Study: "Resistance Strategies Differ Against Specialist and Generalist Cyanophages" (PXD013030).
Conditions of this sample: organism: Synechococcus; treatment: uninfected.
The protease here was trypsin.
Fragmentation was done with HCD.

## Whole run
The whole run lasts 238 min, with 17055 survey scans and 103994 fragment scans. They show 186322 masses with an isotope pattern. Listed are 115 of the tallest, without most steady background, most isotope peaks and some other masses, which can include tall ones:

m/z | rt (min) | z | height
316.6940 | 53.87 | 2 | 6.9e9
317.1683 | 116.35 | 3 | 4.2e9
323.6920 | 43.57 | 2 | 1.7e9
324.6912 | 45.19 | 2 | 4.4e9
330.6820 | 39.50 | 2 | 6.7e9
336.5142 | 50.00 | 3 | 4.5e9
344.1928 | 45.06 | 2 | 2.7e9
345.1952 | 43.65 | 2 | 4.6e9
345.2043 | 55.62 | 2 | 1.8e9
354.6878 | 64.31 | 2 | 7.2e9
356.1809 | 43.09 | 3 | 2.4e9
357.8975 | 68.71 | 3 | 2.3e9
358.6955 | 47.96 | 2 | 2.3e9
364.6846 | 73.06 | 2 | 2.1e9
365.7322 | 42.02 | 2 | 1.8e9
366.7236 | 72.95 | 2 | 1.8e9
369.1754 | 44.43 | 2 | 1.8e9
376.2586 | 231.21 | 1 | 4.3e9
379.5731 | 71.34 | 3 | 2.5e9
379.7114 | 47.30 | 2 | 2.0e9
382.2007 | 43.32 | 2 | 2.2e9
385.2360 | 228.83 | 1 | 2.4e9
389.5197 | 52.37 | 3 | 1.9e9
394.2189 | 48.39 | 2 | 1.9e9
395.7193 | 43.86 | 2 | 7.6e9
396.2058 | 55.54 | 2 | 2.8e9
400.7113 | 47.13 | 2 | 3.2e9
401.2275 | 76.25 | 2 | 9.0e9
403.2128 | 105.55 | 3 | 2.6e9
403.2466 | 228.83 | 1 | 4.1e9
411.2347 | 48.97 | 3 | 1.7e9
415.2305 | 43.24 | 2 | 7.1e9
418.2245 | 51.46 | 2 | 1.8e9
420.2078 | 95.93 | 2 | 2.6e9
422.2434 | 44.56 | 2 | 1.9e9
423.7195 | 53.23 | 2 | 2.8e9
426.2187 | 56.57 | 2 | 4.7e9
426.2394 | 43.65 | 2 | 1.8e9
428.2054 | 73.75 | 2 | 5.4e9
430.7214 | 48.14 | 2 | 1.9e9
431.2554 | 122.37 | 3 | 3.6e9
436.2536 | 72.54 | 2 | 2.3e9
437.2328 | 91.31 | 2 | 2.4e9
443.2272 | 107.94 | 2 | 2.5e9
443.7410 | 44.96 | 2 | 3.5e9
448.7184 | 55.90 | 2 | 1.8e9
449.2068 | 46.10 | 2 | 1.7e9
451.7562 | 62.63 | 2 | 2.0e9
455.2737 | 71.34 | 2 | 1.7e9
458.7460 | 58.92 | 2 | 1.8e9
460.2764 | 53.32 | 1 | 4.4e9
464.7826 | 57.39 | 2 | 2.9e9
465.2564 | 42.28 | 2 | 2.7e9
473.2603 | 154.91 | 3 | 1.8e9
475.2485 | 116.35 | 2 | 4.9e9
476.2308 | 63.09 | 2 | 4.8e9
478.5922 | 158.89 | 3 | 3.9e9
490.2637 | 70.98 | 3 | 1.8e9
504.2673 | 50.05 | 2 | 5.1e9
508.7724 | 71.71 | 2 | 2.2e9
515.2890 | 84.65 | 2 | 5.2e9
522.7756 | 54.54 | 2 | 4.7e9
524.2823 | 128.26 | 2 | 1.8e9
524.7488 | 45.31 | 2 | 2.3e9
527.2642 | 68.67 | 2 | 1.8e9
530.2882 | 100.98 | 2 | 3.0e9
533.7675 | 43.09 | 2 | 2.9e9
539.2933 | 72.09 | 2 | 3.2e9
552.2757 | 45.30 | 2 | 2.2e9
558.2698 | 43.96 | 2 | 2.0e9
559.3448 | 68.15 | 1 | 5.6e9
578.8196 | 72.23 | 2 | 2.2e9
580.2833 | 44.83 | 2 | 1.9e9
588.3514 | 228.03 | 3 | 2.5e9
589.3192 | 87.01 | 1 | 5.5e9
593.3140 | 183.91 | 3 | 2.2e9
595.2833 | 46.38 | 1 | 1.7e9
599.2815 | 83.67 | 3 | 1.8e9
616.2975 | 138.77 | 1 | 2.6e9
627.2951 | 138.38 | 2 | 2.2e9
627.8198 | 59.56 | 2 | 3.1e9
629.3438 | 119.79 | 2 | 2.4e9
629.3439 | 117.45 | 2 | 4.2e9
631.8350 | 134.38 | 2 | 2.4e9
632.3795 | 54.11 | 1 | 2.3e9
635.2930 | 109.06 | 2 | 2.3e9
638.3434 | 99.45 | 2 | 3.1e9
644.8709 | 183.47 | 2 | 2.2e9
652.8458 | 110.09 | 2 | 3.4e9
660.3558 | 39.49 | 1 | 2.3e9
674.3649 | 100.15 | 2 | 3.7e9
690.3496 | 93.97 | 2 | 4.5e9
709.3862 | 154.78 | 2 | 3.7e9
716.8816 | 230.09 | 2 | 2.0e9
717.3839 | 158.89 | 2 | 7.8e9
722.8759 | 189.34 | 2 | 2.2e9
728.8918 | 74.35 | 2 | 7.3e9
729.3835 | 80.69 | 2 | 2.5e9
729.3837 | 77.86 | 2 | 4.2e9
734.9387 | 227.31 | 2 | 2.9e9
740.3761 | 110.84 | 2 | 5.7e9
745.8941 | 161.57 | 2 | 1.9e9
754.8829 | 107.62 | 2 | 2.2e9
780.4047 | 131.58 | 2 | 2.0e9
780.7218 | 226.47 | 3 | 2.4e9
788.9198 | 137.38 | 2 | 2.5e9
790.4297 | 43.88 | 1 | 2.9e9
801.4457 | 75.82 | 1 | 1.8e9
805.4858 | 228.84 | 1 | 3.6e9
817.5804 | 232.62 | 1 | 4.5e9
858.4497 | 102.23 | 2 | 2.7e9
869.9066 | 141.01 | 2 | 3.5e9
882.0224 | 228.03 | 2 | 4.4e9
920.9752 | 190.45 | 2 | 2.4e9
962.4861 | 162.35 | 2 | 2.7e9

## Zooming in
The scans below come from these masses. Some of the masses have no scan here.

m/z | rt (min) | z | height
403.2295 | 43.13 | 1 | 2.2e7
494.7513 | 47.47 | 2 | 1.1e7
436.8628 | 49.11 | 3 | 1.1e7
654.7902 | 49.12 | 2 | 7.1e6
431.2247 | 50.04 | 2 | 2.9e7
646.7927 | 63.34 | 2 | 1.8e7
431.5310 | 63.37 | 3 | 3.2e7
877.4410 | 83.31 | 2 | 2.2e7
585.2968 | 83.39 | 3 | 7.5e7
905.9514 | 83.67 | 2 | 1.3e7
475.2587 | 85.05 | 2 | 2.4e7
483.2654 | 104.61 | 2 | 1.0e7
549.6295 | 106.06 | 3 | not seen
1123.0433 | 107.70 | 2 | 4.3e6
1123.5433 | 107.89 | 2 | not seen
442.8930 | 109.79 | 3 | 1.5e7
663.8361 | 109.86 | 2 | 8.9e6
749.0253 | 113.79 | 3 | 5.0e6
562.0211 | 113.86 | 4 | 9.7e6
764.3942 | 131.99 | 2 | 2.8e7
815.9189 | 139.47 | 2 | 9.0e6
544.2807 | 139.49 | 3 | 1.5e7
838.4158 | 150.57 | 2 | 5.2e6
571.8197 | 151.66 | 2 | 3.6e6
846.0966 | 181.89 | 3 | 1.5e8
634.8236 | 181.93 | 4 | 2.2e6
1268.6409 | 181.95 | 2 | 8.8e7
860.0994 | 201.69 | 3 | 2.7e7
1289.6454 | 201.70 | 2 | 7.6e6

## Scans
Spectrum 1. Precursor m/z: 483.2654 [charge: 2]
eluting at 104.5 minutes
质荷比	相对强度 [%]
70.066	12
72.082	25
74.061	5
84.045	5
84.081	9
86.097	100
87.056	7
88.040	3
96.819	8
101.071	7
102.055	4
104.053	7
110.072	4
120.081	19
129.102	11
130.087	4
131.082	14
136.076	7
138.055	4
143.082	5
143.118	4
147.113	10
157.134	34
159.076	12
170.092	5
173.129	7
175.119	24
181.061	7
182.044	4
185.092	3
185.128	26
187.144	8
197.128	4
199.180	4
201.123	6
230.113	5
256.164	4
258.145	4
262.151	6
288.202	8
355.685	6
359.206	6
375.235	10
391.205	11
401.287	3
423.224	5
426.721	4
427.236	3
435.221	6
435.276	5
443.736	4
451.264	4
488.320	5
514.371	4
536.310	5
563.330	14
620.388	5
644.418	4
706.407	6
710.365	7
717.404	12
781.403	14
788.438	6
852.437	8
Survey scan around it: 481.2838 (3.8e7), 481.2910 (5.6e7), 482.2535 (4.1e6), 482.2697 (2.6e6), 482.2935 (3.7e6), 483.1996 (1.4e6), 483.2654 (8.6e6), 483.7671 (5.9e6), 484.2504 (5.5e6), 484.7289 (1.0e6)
Matched peaks: 84.045 (Imm-Q-NH3) | 86.097 (Imm-L/I) | 101.071 (Imm-Q) | 104.053 (Imm-M) | 120.081 (Imm-F) | 143.082 (internal AA) | 157.134 (a2) | 175.119 (y1) | 185.128 (b2) | 256.164 (b3) | 288.202 (y2) | 355.685 (y5²⁺) | 359.206 (y6-CH4SO²⁺) | 391.205 (y6²⁺) | 426.721 (y7²⁺) | 435.276 (y3) | 451.264 (prec-CH4SO²⁺) | 563.330 (y4) | 710.365 (y5) | 717.404 (y6-CH4SO) | 781.403 (y6) | 788.438 (y7-CH4SO) | 852.437 (y7)
Likeliest peptide: LAAM[Oxidation]QFIR (prob. 0.99)

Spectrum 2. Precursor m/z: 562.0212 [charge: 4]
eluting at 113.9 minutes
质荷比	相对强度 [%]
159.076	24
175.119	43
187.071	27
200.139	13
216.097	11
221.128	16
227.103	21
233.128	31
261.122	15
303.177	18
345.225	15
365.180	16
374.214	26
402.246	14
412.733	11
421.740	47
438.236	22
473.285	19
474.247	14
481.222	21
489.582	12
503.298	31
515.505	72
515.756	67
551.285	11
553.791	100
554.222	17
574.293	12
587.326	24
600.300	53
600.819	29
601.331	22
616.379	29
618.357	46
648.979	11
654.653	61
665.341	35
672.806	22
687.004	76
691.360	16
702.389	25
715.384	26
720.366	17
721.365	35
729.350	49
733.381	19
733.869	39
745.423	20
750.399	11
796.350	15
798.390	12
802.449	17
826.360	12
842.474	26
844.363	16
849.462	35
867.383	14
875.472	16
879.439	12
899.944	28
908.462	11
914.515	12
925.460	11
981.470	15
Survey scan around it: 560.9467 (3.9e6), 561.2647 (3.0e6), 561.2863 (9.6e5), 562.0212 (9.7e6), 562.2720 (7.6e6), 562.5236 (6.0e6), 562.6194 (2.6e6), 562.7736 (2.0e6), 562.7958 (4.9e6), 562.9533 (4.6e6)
Matched peaks: 159.076 (a2) | 175.119 (y1) | 187.071 (b2) | 345.225 (y3) | 489.582 (y13³⁺) | 515.505 (y18⁴⁺) | 515.756 (y18⁴⁺ M+1) | 551.285 (y10²⁺) | 600.300 (y16³⁺) | 600.819 (y11²⁺) | 601.331 (y6-NH3) | 618.357 (y6) | 654.653 (y17³⁺) | 665.341 (y12²⁺) | 687.004 (y18³⁺) | 733.381 (y7) | 733.869 (y13²⁺) | 899.944 (y16²⁺) | 981.470 (y17²⁺)
Likeliest peptide: ADPYGFQHEVRPDN[Deamidated]SSVVAR (prob. 0.99)

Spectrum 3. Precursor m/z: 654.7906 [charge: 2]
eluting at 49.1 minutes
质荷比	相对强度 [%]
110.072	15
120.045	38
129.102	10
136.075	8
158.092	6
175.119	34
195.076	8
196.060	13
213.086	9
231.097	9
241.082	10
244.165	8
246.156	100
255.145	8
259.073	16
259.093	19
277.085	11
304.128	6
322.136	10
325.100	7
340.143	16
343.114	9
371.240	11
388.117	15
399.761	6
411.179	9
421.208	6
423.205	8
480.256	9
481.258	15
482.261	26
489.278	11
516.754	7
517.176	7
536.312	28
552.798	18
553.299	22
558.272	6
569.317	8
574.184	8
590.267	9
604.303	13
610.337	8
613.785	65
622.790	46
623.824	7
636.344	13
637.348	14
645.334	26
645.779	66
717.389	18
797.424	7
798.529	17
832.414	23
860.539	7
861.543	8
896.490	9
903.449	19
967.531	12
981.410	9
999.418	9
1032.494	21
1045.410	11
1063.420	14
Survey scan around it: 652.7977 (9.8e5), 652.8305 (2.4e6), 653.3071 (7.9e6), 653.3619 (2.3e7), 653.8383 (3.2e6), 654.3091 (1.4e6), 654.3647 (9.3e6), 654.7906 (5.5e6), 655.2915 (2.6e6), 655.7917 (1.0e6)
Matched peaks: 158.092 (y1-NH3) | 175.119 (y1) | 213.086 (b2-CH4SO) | 246.156 (y2) | 259.073 (b2-H2O) | 277.085 (b2) | 388.117 (b3-H2O) | 489.278 (y4) | 516.754 (y9²⁺) | 558.272 (y10-CH4SO²⁺) | 574.184 (b5-H2O) | 590.267 (y10²⁺) | 604.303 (y5) | 622.790 (prec-CH4SO²⁺) | 645.779 (prec-H2O²⁺) | 717.389 (y6) | 832.414 (y7) | 903.449 (y8) | 1032.494 (y9) | 1045.410 (b9-H2O) | 1063.420 (b9)
Likeliest peptide: EM[Oxidation]EADLDKDAR (prob. 0.99)

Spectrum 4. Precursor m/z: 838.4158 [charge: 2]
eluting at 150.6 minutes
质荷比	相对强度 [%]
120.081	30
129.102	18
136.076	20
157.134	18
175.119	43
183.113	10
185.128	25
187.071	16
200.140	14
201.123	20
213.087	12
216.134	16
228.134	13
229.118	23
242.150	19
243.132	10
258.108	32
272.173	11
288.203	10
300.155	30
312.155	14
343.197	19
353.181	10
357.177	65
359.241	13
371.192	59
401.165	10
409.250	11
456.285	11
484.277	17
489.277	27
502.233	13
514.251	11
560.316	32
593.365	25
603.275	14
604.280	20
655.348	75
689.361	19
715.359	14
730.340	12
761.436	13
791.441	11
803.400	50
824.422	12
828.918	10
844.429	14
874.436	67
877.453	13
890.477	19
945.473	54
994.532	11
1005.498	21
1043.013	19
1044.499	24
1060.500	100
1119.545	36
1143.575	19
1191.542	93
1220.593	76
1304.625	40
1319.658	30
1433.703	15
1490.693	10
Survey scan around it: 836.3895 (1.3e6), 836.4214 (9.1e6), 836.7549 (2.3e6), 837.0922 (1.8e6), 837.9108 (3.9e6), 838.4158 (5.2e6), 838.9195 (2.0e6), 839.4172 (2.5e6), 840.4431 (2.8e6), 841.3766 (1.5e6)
Matched peaks: 175.119 (y1) | 201.123 (a2) | 229.118 (b2) | 288.203 (y2) | 357.177 (b3) | 359.241 (y3) | 715.359 (y13-H2O²⁺) | 761.436 (y7) | 890.477 (y8) | 1005.498 (y9) | 1119.545 (y10) | 1220.593 (y11) | 1319.658 (y12)
Likeliest peptide: VEQVTNDESIAMALR (prob. 0.99)
Looks chimeric with: LAGELMDAANEAGSAVR, charge 2, m/z 837.91; its peaks: 185.128 (b2) | 242.150 (b3) | 371.192 (b4) | 484.277 (b5) | 489.277 (y5) | 560.316 (y6) | 689.361 (y7) | 730.340 (b7) | 803.400 (y8) | 874.436 (y9) | 945.473 (y10) | 1060.500 (y11) | 1191.542 (y12) | 1304.625 (y13) | 1490.693 (y15)

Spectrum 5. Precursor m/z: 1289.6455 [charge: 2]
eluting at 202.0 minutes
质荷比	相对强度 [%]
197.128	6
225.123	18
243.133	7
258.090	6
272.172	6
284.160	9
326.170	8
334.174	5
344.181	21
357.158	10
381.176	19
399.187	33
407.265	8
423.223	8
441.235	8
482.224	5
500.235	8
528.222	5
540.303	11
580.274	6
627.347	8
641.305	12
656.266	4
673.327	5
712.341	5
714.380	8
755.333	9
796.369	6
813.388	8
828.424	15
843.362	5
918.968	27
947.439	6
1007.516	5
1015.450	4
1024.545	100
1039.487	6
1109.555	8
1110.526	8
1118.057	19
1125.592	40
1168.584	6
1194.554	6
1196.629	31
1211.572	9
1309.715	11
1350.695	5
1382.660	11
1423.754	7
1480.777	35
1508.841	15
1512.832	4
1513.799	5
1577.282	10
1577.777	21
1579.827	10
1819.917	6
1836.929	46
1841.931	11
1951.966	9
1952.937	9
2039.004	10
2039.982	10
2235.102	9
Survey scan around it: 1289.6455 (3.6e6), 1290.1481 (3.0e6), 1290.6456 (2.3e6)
Matched peaks: 197.128 (internal PV) | 225.123 (b2-H2O) | 243.133 (b2) | 258.090 (internal PC[Carbamidomethyl]) | 284.160 (internal PVS) | 326.170 (b3-H2O) | 344.181 (b3) | 357.158 (internal PC[Carbamidomethyl]V) | 399.187 (internal PVSD) | 407.265 (y3) | 423.223 (b4-H2O) | 441.235 (b4) | 528.222 (internal PC[Carbamidomethyl]VGN) | 540.303 (b5) | 641.305 (internal PC[Carbamidomethyl]VGNL) | 656.266 (internal PVSDPC[Carbamidomethyl]) | 714.380 (y6) | 828.424 (y7) | 918.968 (y17²⁺) | 1007.516 (y9-NH3) | 1024.545 (y9) | 1109.555 (y21-NH3²⁺) | 1118.057 (y21²⁺) | 1125.592 (y10) | 1168.584 (y22²⁺) | 1196.629 (y11) | 1309.715 (y12) | 1382.660 (b13) | 1423.754 (y13) | 1480.777 (y14) | 1819.917 (y17-NH3) | 1836.929 (y17) | 2039.004 (y19) | 2235.102 (y21)
Likeliest peptide: [Acetyl]-TVTPVSDPC[Carbamidomethyl]VGNLATPVNSGYFIK (prob. 0.99)

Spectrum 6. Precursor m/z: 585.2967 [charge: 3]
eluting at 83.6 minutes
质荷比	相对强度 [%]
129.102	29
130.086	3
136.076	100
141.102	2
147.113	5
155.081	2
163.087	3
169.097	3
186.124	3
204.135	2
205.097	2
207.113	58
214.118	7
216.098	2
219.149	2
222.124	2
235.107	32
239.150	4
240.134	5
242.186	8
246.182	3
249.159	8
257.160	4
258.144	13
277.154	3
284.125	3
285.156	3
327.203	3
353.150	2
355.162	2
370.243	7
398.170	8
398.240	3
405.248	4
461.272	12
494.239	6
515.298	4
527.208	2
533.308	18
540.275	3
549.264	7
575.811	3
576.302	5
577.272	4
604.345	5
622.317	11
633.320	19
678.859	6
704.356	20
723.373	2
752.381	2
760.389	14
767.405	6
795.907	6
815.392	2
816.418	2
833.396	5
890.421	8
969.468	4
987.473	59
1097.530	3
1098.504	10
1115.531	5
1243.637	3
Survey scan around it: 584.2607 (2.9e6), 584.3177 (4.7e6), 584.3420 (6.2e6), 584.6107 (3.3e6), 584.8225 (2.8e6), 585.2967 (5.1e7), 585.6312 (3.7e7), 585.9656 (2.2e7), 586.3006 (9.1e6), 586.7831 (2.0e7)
Matched peaks: 129.102 (y1-H2O) | 130.086 (y1-NH3) | 136.076 (Imm-Y) | 147.113 (y1) | 155.081 (internal PG) | 207.113 (a2) | 216.098 (internal SQ) | 235.107 (b2) | 242.186 (internal LK) | 246.182 (y2) | 249.159 (internal YL-CO) | 257.160 (internal KQ) | 277.154 (internal YL) | 284.125 (internal PGE) | 355.162 (internal PGEA) | 370.243 (internal LKQ) | 398.170 (b3) | 405.248 (internal YLK) | 461.272 (y4) | 494.239 (y10²⁺) | 527.208 (internal PGEAGD) | 533.308 (internal YLKQ) | 549.264 (y11-H2O²⁺) | 576.302 (y5) | 622.317 (y12²⁺) | 633.320 (y6) | 678.859 (y13²⁺) | 704.356 (y7) | 760.389 (y14²⁺) | 767.405 (b6) | 795.907 (y15²⁺) | 815.392 (y8-H2O) | 833.396 (y8) | 890.421 (y9) | 969.468 (y10-H2O) | 987.473 (y10) | 1097.530 (y11-H2O) | 1098.504 (y11-NH3) | 1115.531 (y11) | 1243.637 (y12)
Likeliest peptide: YAYLKQPGEAGDSQVK (prob. 0.99)

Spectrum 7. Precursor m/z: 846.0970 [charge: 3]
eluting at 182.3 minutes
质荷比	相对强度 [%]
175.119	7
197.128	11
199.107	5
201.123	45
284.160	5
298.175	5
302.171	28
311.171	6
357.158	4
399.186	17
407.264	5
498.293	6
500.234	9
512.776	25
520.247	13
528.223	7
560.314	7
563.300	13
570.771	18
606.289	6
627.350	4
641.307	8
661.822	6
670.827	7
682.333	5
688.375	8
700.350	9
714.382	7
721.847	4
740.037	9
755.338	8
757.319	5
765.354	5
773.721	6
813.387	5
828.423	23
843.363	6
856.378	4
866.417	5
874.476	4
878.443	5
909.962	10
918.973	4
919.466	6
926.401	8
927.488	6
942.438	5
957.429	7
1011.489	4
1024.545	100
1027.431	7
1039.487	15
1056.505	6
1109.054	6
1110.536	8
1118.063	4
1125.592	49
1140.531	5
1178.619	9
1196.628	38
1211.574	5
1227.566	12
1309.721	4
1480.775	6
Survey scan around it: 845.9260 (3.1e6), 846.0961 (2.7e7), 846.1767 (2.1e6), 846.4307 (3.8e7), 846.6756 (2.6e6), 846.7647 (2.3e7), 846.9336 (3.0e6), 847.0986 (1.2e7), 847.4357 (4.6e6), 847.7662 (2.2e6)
Against scan 5, the neutral mass is about 42.01 Da lighter. Recurring here: scan 5's y7, y9, y10, y11, y12, y14, y17²⁺ and y21²⁺. Moved by the same mass: that scan's b2 to 201.123, b3 to 302.171, b5 to 498.293.
Matched peaks: 197.128 (internal PV) | 199.107 (internal TP) | 201.123 (b2) | 284.160 (b3-H2O) | 298.175 (internal VTP) | 302.171 (b3) | 311.171 (internal PVN) | 357.158 (internal PC[Carbamidomethyl]V) | 399.186 (internal PVSD) | 407.264 (y3) | 498.293 (b5) | 512.776 (y9²⁺) | 528.223 (internal PC[Carbamidomethyl]VGN) | 563.300 (y10²⁺) | 627.350 (y5) | 641.307 (internal PC[Carbamidomethyl]VGNL) | 682.333 (b7-H2O) | 700.350 (b7) | 714.382 (y6) | 828.423 (y7) | 909.962 (y17-H2O²⁺) | 918.973 (y17²⁺) | 927.488 (y8) | 957.429 (b9) | 1011.489 (y19-NH3²⁺) | 1024.545 (y9) | 1056.505 (b10) | 1109.054 (y21-H2O²⁺) | 1118.063 (y21²⁺) | 1125.592 (y10) | 1178.619 (y11-H2O) | 1196.628 (y11) | 1227.566 (b12) | 1309.721 (y12) | 1480.775 (y14)
Likeliest peptide: TVTPVSDPC[Carbamidomethyl]VGNLATPVNSGYFIK (prob. 0.99)

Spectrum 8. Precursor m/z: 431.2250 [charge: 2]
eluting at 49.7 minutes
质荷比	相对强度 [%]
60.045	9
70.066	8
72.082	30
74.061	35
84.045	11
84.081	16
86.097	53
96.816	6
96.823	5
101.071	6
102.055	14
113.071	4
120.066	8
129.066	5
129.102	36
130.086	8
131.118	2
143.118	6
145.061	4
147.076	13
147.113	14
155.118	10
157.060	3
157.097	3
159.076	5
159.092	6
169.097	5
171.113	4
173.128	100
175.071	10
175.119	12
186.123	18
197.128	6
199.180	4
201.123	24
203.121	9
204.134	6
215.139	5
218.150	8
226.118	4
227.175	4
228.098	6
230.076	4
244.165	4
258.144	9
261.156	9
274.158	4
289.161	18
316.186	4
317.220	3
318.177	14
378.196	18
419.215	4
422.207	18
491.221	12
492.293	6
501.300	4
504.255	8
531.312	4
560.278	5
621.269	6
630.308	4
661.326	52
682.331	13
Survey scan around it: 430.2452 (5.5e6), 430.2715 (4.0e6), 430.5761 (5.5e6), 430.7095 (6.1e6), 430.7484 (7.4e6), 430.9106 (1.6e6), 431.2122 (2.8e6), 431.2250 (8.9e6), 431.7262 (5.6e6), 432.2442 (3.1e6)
Matched peaks: 60.045 (Imm-S) | 72.082 (Imm-V) | 74.061 (a1) | 86.097 (Imm-L/I) | 129.102 (internal VG-CO) | 143.118 (internal GL-CO) | 157.097 (internal VG) | 171.113 (internal GL) | 173.128 (a2) | 175.119 (y1) | 201.123 (b2) | 230.076 (internal DN) | 258.144 (b3) | 289.161 (y2) | 491.221 (y4) | 661.326 (y6)
Likeliest peptide: TVGLSDNR (prob. 0.98)

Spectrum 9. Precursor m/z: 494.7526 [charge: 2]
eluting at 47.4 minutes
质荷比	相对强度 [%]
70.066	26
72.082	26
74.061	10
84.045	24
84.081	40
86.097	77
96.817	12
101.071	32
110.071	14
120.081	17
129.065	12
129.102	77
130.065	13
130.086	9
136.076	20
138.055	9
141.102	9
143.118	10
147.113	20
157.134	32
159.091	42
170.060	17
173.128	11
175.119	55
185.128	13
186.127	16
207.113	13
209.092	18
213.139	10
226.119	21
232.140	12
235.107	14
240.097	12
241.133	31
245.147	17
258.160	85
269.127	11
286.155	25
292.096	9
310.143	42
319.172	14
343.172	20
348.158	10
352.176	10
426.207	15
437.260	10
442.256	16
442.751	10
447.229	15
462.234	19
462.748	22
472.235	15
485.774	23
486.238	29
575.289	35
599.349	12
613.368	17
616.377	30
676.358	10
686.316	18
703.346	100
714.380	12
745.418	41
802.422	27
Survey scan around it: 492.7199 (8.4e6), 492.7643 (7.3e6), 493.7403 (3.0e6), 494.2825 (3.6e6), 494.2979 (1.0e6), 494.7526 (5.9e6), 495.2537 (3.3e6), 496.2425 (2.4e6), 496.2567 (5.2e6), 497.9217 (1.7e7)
Matched peaks: 72.082 (Imm-V) | 84.045 (Imm-Q-NH3) | 101.071 (Imm-Q) | 159.091 (Imm-W) | 175.119 (y1) | 232.140 (y2) | 258.160 (a2) | 286.155 (b2) | 319.172 (y3) | 343.172 (y6-H2O²⁺) | 352.176 (y6²⁺) | 447.229 (y4) | 486.238 (prec-NH3²⁺) | 575.289 (y5) | 686.316 (y6-NH3) | 703.346 (y6) | 802.422 (y7)
Likeliest peptide: WVQQQSGR (prob. 0.99)

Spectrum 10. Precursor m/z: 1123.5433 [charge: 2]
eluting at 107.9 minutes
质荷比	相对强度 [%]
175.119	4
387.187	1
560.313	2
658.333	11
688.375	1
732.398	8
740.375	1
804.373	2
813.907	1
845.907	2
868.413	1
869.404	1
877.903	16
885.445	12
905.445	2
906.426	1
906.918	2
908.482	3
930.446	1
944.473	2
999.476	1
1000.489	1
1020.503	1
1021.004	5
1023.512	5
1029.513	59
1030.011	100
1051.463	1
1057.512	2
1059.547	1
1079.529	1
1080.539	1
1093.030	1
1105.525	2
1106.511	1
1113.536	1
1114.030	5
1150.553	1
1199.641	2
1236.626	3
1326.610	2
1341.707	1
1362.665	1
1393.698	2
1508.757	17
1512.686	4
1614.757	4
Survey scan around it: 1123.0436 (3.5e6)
Matched peaks: 175.119 (y1) | 732.398 (y7) | 944.473 (y9) | 1020.503 (y18-H2O²⁺) | 1021.004 (y18-NH3²⁺) | 1029.513 (y18²⁺) | 1030.011 (y18²⁺ M+1) | 1113.536 (prec-H2O²⁺) | 1114.030 (prec-NH3²⁺) | 1199.641 (y11) | 1512.686 (b13)
Likeliest peptide: ADPYGFQHEVRPDNSSVVAR picked at isotope +2 (prob. 0.80)

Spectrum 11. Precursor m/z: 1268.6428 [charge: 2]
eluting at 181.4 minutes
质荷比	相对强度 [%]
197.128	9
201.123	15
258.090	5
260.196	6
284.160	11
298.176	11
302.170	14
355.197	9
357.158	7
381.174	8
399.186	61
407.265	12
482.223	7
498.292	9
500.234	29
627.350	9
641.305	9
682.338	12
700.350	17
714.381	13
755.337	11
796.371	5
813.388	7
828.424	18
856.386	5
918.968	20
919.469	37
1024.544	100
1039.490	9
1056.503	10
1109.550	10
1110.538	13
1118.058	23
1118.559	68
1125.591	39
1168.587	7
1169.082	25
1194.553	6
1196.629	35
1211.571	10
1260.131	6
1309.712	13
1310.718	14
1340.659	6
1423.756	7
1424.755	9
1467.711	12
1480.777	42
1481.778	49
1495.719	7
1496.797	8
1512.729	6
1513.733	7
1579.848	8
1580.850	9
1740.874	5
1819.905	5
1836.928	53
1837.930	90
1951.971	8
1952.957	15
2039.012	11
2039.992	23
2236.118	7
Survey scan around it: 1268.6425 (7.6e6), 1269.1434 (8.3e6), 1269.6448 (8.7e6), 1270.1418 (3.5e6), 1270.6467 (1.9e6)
Same neutral mass as scan 7, at another charge. Shared peaks include scan 7's y7, y9, y10, y11, y12, y14, y17²⁺ and y21²⁺.
Matched peaks: 197.128 (internal PV) | 201.123 (b2) | 258.090 (internal PC[Carbamidomethyl]) | 260.196 (y2) | 284.160 (b3-H2O) | 298.176 (internal VTP) | 302.170 (b3) | 357.158 (internal PC[Carbamidomethyl]V) | 399.186 (internal PVSD) | 407.265 (y3) | 498.292 (b5) | 627.350 (y5) | 641.305 (internal PC[Carbamidomethyl]VGNL) | 682.338 (b7-H2O) | 700.350 (b7) | 714.381 (y6) | 828.424 (y7) | 918.968 (y17²⁺) | 919.469 (y17²⁺ M+1) | 1024.544 (y9) | 1056.503 (b10) | 1109.550 (y21-NH3²⁺) | 1118.058 (y21²⁺) | 1125.591 (y10) | 1168.587 (y22²⁺) | 1196.629 (y11) | 1260.131 (prec-NH3²⁺) | 1309.712 (y12) | 1310.718 (y12 M+1) | 1340.659 (b13) | 1423.756 (y13) | 1424.755 (y13 M+1) | 1480.777 (y14) | 1481.778 (y14 M+1) | 1495.719 (b15-NH3) | 1512.729 (b15) | 1513.733 (b15 M+1) | 1579.848 (y15) | 1580.850 (y15 M+1) | 1819.905 (y17-NH3) | 1836.928 (y17) | 1837.930 (y17 M+1) | 1951.971 (y18)
Likeliest peptide: TVTPVSDPC[Carbamidomethyl]VGNLATPVNSGYFIK (prob. 0.99)

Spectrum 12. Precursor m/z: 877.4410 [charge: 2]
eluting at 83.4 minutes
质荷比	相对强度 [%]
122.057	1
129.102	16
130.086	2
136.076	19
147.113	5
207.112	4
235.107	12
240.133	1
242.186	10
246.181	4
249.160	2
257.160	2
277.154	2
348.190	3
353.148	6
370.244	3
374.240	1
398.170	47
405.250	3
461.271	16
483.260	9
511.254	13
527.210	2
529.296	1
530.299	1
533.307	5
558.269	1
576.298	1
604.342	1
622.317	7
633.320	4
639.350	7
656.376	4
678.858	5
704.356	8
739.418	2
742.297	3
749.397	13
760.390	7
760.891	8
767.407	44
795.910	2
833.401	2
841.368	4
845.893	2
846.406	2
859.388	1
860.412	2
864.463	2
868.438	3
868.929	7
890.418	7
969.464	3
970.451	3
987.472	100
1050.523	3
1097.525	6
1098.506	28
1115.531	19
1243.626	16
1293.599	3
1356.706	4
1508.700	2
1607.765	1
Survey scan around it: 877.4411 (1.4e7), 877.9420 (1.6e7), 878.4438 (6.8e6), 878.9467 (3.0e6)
Same neutral mass as scan 6, in a different charge state and at about the same time. The peaks in common include scan 6's y9, y10, y11, y12, y12²⁺, y13²⁺, y14²⁺ and y15²⁺.
Matched peaks: 129.102 (y1-H2O) | 130.086 (y1-NH3) | 136.076 (Imm-Y) | 147.113 (y1) | 207.112 (a2) | 235.107 (b2) | 242.186 (internal LK) | 246.181 (y2) | 249.160 (internal YL-CO) | 257.160 (internal KQ) | 277.154 (internal YL) | 348.190 (internal AYL) | 370.244 (internal LKQ) | 374.240 (y3) | 398.170 (b3) | 405.250 (internal YLK) | 461.271 (y4) | 483.260 (a4) | 511.254 (b4) | 527.210 (internal PGEAGD) | 533.307 (internal YLKQ) | 558.269 (y11²⁺) | 576.298 (y5) | 622.317 (y12²⁺) | 633.320 (y6) | 639.350 (b5) | 678.858 (y13²⁺) | 704.356 (y7) | 739.418 (a6) | 749.397 (b6-H2O) | 760.390 (y14²⁺) | 760.891 (y14²⁺ M+1) | 767.407 (b6) | 795.910 (y15²⁺) | 833.401 (y8) | 864.463 (b7) | 868.438 (prec-H2O²⁺) | 868.929 (prec-NH3²⁺) | 890.418 (y9) | 969.464 (y10-H2O) | 970.451 (y10-NH3) | 987.472 (y10) | 1050.523 (b9) | 1097.525 (y11-H2O) | 1098.506 (y11-NH3) | 1115.531 (y11) | 1243.626 (y12) | 1293.599 (b12) | 1356.706 (y13) | 1508.700 (b14) | 1607.765 (b15)
Likeliest peptide: YAYLKQPGEAGDSQVK (prob. 0.99)

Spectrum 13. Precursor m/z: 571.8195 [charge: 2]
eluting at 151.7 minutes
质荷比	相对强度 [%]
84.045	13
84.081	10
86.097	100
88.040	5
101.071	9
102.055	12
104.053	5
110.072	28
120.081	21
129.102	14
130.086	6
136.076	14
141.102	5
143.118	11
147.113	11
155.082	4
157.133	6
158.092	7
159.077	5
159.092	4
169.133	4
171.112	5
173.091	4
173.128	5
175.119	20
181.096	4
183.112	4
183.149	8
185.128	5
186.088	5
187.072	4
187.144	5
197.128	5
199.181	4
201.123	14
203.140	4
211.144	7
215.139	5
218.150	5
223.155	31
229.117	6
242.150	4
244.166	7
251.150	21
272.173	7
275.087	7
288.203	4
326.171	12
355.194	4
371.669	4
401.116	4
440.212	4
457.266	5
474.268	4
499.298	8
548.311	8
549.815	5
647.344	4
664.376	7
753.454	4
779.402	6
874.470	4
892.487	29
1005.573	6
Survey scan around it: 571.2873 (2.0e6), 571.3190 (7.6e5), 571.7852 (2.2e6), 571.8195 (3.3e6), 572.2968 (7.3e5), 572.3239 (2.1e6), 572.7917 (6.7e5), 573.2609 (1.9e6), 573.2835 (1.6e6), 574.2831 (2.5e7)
Matched peaks: 86.097 (Imm-L/I) | 88.040 (Imm-D) | 110.072 (Imm-H) | 120.081 (Imm-F) | 157.133 (internal LA-CO) | 158.092 (y1-NH3) | 175.119 (y1) | 185.128 (internal LA) | 201.123 (internal LD-CO) | 223.155 (a2) | 229.117 (internal LD) | 251.150 (b2) | 647.344 (y6-NH3) | 664.376 (y6) | 779.402 (y7) | 874.470 (y8-H2O) | 892.487 (y8) | 1005.573 (y9)
Likeliest peptide: HILDLAAFSR (prob. 0.99)

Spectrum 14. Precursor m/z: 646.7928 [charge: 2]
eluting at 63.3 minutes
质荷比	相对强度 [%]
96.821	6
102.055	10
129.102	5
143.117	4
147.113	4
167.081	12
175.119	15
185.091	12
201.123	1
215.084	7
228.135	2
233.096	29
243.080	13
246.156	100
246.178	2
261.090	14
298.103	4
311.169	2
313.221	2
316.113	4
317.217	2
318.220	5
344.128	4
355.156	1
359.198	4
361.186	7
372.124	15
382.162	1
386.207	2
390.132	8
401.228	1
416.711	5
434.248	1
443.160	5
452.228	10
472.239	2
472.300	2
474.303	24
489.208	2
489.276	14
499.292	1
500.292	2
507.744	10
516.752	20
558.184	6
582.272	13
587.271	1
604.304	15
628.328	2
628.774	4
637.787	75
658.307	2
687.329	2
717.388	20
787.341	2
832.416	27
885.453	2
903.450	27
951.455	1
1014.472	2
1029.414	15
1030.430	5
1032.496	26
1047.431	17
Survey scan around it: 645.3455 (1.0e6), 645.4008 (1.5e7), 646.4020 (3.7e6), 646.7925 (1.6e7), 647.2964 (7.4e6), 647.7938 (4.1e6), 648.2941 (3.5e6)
Relative to scan 3, the neutral mass is about 16.00 Da lighter. Shared peaks include that scan's y2, y4, y5, y6, y7, y8, y9 and y9²⁺. Moved by the same mass, divided by the ion's charge: scan 3's b2 to 261.090, b9 to 1047.431, y10²⁺ to 582.272.
Matched peaks: 102.055 (a1) | 175.119 (y1) | 233.096 (a2) | 243.080 (b2-H2O) | 246.156 (y2) | 261.090 (b2) | 298.103 (internal EAD-H2O) | 316.113 (internal EAD) | 359.198 (y6²⁺) | 361.186 (y3) | 372.124 (b3-H2O) | 390.132 (b3) | 416.711 (y7²⁺) | 443.160 (b4-H2O) | 452.228 (y8²⁺) | 472.239 (internal DLDK) | 489.276 (y4) | 507.744 (y9-H2O²⁺) | 516.752 (y9²⁺) | 558.184 (b5-H2O) | 582.272 (y10²⁺) | 604.304 (y5) | 637.787 (prec-H2O²⁺) | 717.388 (y6) | 832.416 (y7) | 903.450 (y8) | 1029.414 (b9-H2O) | 1032.496 (y9) | 1047.431 (b9)
Likeliest peptide: EMEADLDKDAR (prob. 0.99)

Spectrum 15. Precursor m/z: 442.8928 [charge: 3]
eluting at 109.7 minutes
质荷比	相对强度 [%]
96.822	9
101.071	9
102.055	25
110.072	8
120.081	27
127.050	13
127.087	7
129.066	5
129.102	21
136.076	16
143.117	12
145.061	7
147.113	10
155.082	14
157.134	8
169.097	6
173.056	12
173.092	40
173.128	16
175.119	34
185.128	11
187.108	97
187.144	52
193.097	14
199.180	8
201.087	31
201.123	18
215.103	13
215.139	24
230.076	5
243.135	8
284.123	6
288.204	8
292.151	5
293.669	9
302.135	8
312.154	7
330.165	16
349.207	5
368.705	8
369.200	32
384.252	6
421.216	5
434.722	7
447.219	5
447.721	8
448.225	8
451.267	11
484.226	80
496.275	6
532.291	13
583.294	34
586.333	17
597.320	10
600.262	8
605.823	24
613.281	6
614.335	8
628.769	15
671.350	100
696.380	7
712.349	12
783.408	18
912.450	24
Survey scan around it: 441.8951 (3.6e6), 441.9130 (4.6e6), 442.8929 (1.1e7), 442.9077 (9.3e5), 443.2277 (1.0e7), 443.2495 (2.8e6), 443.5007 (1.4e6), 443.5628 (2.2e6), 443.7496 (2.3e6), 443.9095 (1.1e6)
Matched peaks: 102.055 (Imm-E) | 110.072 (Imm-H) | 173.092 (a2) | 175.119 (y1) | 201.087 (b2) | 284.123 (b3-H2O) | 292.151 (y5²⁺) | 302.135 (b3) | 312.154 (internal IES-H2O) | 330.165 (internal IES) | 369.200 (y3) | 447.721 (y8-H2O²⁺) | 448.225 (y8-H2O²⁺ M+1) | 484.226 (y4) | 583.294 (y5) | 613.281 (b6-H2O) | 696.380 (y6) | 783.408 (y7) | 912.450 (y8)
Likeliest peptide: AETIESLVN[Deamidated]GHR (prob. 0.99)

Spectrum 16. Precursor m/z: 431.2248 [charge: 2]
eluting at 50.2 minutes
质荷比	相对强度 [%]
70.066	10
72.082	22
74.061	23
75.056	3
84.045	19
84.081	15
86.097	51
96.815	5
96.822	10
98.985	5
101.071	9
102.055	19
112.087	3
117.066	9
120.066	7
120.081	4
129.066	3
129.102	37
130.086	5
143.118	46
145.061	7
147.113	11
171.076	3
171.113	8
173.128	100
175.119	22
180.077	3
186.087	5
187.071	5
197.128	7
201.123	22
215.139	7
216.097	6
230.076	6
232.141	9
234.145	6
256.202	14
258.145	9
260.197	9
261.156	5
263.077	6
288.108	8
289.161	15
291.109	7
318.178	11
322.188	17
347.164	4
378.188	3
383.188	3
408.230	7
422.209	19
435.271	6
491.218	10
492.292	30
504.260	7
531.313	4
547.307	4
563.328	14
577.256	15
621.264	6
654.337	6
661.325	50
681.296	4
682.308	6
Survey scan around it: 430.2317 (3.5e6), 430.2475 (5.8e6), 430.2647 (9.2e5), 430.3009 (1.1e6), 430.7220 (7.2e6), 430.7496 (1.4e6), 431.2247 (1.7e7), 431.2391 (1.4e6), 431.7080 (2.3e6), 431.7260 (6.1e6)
The same precursor as scan 8. Shared peaks include that scan's b2, b3, y1, y2, y4 and y6.
Matched peaks: 72.082 (Imm-V) | 74.061 (a1) | 86.097 (Imm-L/I) | 112.087 (Imm-R-NH3) | 173.128 (a2) | 175.119 (y1) | 201.123 (b2) | 258.145 (b3) | 289.161 (y2) | 491.218 (y4) | 661.325 (y6)
Likeliest peptide: TVGLSDNR (prob. 0.98)

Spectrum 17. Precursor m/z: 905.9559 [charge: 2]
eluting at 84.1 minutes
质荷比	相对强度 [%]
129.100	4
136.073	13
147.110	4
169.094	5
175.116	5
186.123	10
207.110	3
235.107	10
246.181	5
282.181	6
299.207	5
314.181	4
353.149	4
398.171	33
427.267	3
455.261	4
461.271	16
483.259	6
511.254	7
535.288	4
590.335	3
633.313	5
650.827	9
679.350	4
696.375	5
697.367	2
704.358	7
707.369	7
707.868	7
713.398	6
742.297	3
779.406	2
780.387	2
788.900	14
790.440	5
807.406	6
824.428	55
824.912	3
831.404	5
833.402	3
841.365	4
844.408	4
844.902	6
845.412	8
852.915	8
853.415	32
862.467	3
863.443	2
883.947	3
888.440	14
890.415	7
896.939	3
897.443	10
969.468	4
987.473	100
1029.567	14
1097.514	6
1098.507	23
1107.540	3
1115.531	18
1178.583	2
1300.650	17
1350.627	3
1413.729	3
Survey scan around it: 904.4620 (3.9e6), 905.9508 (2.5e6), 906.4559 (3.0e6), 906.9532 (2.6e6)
Compared with scan 6, this peptide measures about 57.03 Da heavier. Shared peaks include scan 6's y2, y4, y6, y7, y8, y9, y10 and y11. Shifted by that mass, divided by the ion's charge: scan 6's b6 to 824.428, y12 to 1300.650, y12²⁺ to 650.827, y13²⁺ to 707.369, y14²⁺ to 788.900.
Matched peaks: 136.073 (Imm-Y) | 147.110 (y1) | 207.110 (a2) | 235.107 (b2) | 246.181 (y2) | 299.207 (internal LK[Carbamidomethyl]) | 314.181 (internal K[Carbamidomethyl]Q) | 398.171 (b3) | 427.267 (internal LK[Carbamidomethyl]Q) | 461.271 (y4) | 483.259 (a4) | 511.254 (b4) | 633.313 (y6) | 650.827 (y12²⁺) | 679.350 (b5-NH3) | 696.375 (b5) | 704.358 (y7) | 707.369 (y13²⁺) | 707.868 (y13²⁺ M+1) | 780.387 (y14-NH3²⁺) | 788.900 (y14²⁺) | 807.406 (b6-NH3) | 824.428 (b6) | 833.402 (y8) | 890.415 (y9) | 896.939 (prec-H2O²⁺) | 897.443 (prec-NH3²⁺) | 969.468 (y10-H2O) | 987.473 (y10) | 1097.514 (y11-H2O) | 1098.507 (y11-NH3) | 1107.540 (b9) | 1115.531 (y11) | 1178.583 (b10) | 1300.650 (y12) | 1350.627 (b12) | 1413.729 (y13)
Likeliest peptide: YAYLK[Carbamidomethyl]QPGEAGDSQVK (prob. 0.90)

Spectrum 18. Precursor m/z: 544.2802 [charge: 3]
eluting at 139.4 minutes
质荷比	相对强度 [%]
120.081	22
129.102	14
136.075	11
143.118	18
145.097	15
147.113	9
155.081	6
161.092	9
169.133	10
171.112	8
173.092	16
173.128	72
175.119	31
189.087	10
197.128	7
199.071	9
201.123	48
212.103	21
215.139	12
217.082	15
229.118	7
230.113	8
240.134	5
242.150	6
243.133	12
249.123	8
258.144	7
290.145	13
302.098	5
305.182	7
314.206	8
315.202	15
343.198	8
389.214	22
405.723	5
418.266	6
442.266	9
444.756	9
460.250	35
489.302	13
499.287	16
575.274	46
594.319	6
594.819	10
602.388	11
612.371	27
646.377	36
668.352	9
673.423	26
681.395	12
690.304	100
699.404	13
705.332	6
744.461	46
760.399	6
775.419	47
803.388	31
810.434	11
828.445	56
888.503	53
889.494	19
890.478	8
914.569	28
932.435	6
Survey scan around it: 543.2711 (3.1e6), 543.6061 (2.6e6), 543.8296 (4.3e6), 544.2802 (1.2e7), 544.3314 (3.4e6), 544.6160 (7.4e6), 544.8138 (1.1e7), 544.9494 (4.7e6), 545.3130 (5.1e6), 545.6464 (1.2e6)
Matched peaks: 175.119 (y1) | 240.134 (b2-H2O) | 242.150 (internal AIG) | 258.144 (b2) | 290.145 (y2) | 302.098 (internal DDA) | 389.214 (y3) | 405.723 (b8-H2O²⁺) | 442.266 (b4) | 460.250 (y4) | 499.287 (b5) | 575.274 (y5) | 612.371 (b6) | 681.395 (b7-H2O) | 690.304 (y6) | 699.404 (b7) | 803.388 (y7) | 810.434 (b8-H2O) | 828.445 (b8) | 932.435 (y8)
Likeliest peptide: KEAIGLSEIDDAVDR (prob. 0.99)

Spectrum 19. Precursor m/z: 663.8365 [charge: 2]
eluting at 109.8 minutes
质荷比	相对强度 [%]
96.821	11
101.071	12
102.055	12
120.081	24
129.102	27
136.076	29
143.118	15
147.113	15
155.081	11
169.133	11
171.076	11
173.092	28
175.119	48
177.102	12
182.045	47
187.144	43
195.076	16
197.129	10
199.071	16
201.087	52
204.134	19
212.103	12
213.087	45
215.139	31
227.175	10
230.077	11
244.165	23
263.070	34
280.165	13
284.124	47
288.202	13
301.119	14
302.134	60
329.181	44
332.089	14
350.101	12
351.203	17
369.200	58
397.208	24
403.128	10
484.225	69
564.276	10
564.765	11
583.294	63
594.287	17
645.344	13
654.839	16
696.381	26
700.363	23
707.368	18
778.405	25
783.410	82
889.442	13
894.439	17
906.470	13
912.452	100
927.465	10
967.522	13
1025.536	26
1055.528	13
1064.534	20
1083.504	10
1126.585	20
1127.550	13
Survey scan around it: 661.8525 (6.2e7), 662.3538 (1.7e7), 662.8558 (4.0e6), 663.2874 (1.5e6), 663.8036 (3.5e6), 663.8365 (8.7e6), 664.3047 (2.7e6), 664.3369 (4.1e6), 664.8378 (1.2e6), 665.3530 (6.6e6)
Same neutral mass as scan 15, at another charge and at about the same time. Shared peaks include scan 15's b3, y1, y3, y4, y5, y6, y7 and y8.
Matched peaks: 102.055 (Imm-E) | 173.092 (a2) | 175.119 (y1) | 187.144 (internal TI-CO) | 197.129 (internal TI-H2O) | 201.087 (b2) | 215.139 (internal TI) | 284.124 (b3-H2O) | 302.134 (b3) | 369.200 (y3) | 397.208 (b4-H2O) | 484.225 (y4) | 583.294 (y5) | 696.381 (y6) | 783.410 (y7) | 894.439 (y8-H2O) | 912.452 (y8) | 1025.536 (y9) | 1126.585 (y10)
Likeliest peptide: AETIESLVN[Deamidated]GHR (prob. 0.99)

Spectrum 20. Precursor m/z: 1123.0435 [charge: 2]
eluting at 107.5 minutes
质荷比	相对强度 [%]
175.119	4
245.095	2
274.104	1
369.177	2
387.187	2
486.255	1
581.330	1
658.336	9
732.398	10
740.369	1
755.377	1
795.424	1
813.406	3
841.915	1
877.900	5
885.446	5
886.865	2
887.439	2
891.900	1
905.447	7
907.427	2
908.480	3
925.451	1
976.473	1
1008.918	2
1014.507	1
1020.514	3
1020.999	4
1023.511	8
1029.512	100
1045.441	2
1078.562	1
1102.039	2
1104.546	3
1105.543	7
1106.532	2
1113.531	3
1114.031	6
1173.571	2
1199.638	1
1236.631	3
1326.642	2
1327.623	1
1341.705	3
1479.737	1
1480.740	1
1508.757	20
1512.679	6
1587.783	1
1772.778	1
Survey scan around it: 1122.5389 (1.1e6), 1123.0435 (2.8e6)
Matched peaks: 175.119 (y1) | 732.398 (y7) | 891.900 (b16-H2O²⁺) | 1020.514 (y18-H2O²⁺) | 1020.999 (y18-NH3²⁺) | 1029.512 (y18²⁺) | 1045.441 (b9) | 1113.531 (prec-H2O²⁺) | 1114.031 (prec-NH3²⁺) | 1199.638 (y11) | 1512.679 (b13)
Likeliest peptide: ADPYGFQHEVRPDNSSVVAR picked at isotope +1 (prob. 0.60)

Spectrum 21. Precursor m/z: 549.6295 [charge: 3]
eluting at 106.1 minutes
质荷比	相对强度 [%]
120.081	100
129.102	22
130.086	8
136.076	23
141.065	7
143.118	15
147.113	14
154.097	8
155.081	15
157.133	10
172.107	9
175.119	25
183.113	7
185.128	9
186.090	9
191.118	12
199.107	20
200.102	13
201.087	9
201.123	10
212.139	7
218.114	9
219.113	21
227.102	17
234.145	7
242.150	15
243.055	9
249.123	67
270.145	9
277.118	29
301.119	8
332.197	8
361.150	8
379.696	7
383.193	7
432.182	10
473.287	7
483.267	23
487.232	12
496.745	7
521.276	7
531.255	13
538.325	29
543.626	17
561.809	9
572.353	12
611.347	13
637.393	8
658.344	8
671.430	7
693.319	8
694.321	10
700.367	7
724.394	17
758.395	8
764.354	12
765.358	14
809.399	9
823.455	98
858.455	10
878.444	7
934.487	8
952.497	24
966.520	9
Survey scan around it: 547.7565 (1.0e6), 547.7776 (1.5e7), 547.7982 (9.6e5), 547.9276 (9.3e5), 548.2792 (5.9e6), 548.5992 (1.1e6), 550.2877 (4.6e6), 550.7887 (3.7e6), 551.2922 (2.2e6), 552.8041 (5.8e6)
Matched peaks: 129.102 (y1-H2O) | 130.086 (y1-NH3) | 136.076 (Imm-Y) | 147.113 (y1) | 172.107 (a2) | 199.107 (y3²⁺) | 200.102 (b2) | 234.145 (y2) | 483.267 (y13³⁺) | 543.626 (prec-H2O³⁺) | 561.809 (y10²⁺) | 611.347 (y11²⁺) | 724.394 (y13²⁺) | 966.520 (y8)
Likeliest peptide: QAPEVGVGDK[Carbamidomethyl]VLYSK (prob. 0.55); QAPEVGVGD[Carbamidomethyl]KVLYSK (prob. 0.20)
The fragments leave the site open.

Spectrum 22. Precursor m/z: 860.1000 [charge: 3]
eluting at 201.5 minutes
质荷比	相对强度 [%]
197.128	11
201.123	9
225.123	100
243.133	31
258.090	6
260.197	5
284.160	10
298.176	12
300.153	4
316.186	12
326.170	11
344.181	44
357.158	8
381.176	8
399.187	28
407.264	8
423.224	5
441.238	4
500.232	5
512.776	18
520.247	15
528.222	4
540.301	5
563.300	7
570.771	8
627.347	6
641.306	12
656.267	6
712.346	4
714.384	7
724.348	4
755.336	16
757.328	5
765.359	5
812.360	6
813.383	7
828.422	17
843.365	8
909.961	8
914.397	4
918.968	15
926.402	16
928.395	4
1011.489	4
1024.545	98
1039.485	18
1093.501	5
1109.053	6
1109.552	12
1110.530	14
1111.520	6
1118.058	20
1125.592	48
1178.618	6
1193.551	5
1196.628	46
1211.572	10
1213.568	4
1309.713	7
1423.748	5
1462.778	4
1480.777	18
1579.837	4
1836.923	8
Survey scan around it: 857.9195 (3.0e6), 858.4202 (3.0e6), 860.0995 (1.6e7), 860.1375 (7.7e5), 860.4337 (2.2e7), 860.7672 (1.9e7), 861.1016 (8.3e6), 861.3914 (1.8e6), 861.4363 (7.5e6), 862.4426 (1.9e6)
The same neutral mass as scan 5, in a different charge state. Shared peaks include scan 5's y10, y11, y12, y13, y14, y17, y17²⁺ and y21²⁺.
Matched peaks: 197.128 (internal PV) | 201.123 (internal VT) | 225.123 (b2-H2O) | 243.133 (b2) | 258.090 (internal PC[Carbamidomethyl]) | 260.197 (y2) | 284.160 (internal PVS) | 298.176 (internal VTP) | 316.186 (a3) | 326.170 (b3-H2O) | 344.181 (b3) | 357.158 (internal PC[Carbamidomethyl]V) | 399.187 (internal PVSD) | 407.264 (y3) | 423.224 (b4-H2O) | 441.238 (b4) | 512.776 (y9²⁺) | 528.222 (internal PC[Carbamidomethyl]VGN) | 540.301 (b5) | 563.300 (y10²⁺) | 641.306 (internal PC[Carbamidomethyl]VGNL) | 656.267 (internal PVSDPC[Carbamidomethyl]) | 714.384 (y6) | 724.348 (b7-H2O) | 828.422 (y7) | 909.961 (y17-H2O²⁺) | 918.968 (y17²⁺) | 1011.489 (y19-NH3²⁺) | 1024.545 (y9) | 1109.053 (y21-H2O²⁺) | 1109.552 (y21-NH3²⁺) | 1118.058 (y21²⁺) | 1125.592 (y10) | 1178.618 (y11-H2O) | 1196.628 (y11) | 1309.713 (y12) | 1423.748 (y13) | 1462.778 (y14-H2O) | 1480.777 (y14) | 1579.837 (y15) | 1836.923 (y17)
Likeliest peptide: [Acetyl]-TVTPVSDPC[Carbamidomethyl]VGNLATPVNSGYFIK (prob. 0.99)

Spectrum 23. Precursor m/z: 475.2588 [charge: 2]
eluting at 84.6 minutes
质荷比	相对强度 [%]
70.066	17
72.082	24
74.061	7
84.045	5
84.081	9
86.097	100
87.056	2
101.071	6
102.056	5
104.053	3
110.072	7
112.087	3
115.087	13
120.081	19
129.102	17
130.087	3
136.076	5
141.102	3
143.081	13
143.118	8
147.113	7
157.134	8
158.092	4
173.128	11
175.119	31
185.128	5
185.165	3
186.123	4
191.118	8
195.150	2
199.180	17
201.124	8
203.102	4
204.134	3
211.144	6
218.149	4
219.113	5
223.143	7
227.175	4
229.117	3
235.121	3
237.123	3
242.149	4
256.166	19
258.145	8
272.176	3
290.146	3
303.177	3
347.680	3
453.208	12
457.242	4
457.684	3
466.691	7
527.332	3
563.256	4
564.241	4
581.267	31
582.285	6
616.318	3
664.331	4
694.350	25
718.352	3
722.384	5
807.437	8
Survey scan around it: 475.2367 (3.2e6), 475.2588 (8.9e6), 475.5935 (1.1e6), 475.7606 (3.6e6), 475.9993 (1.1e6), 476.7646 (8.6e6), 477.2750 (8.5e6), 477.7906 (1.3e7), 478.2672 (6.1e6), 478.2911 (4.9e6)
Matched peaks: 84.045 (Imm-Q-NH3) | 86.097 (Imm-L/I) | 101.071 (Imm-Q) | 112.087 (Imm-R-NH3) | 115.087 (a2) | 136.076 (Imm-Y) | 143.081 (b2) | 157.134 (internal AL-CO) | 158.092 (y1-NH3) | 175.119 (y1) | 185.128 (internal AL) | 199.180 (internal LI-CO) | 227.175 (internal LI) | 242.149 (internal IQ) | 256.166 (b3) | 290.146 (y2) | 347.680 (y5²⁺) | 453.208 (y3) | 563.256 (y4-H2O) | 564.241 (y4-NH3) | 581.267 (y4) | 694.350 (y5) | 807.437 (y6)
Likeliest peptide: AALIQYDR (prob. 0.99)

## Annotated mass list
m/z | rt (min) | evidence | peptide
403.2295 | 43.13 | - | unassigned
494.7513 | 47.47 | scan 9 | WVQQQSGR
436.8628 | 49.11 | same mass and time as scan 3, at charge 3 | EM[Oxidation]EADLDKDAR
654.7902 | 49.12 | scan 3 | EM[Oxidation]EADLDKDAR
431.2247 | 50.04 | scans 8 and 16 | TVGLSDNR
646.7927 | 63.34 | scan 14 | EMEADLDKDAR
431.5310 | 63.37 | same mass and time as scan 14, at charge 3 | EMEADLDKDAR
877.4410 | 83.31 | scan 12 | YAYLKQPGEAGDSQVK
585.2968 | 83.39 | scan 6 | YAYLKQPGEAGDSQVK
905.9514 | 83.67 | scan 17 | YAYLK[Carbamidomethyl]QPGEAGDSQVK
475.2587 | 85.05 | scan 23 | AALIQYDR
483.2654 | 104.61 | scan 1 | LAAM[Oxidation]QFIR
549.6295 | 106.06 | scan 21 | QAPEVGVGDK[Carbamidomethyl]VLYSK (uncertain)
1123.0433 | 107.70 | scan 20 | ADPYGFQHEVRPDNSSVVAR picked at isotope +1 (uncertain)
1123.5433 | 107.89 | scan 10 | ADPYGFQHEVRPDNSSVVAR picked at isotope +2 (uncertain)
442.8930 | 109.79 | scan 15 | AETIESLVN[Deamidated]GHR
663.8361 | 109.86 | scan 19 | AETIESLVN[Deamidated]GHR
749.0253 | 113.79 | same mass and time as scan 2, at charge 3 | ADPYGFQHEVRPDN[Deamidated]SSVVAR
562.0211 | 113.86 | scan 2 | ADPYGFQHEVRPDN[Deamidated]SSVVAR
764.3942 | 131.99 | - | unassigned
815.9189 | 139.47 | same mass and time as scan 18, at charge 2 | KEAIGLSEIDDAVDR
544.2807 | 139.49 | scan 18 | KEAIGLSEIDDAVDR
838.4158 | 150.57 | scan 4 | VEQVTNDESIAMALR
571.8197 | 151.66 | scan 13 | HILDLAAFSR
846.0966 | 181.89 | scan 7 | TVTPVSDPC[Carbamidomethyl]VGNLATPVNSGYFIK
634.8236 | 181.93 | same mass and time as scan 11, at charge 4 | TVTPVSDPC[Carbamidomethyl]VGNLATPVNSGYFIK
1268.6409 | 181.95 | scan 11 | TVTPVSDPC[Carbamidomethyl]VGNLATPVNSGYFIK
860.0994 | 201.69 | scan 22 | [Acetyl]-TVTPVSDPC[Carbamidomethyl]VGNLATPVNSGYFIK
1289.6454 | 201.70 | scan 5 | [Acetyl]-TVTPVSDPC[Carbamidomethyl]VGNLATPVNSGYFIK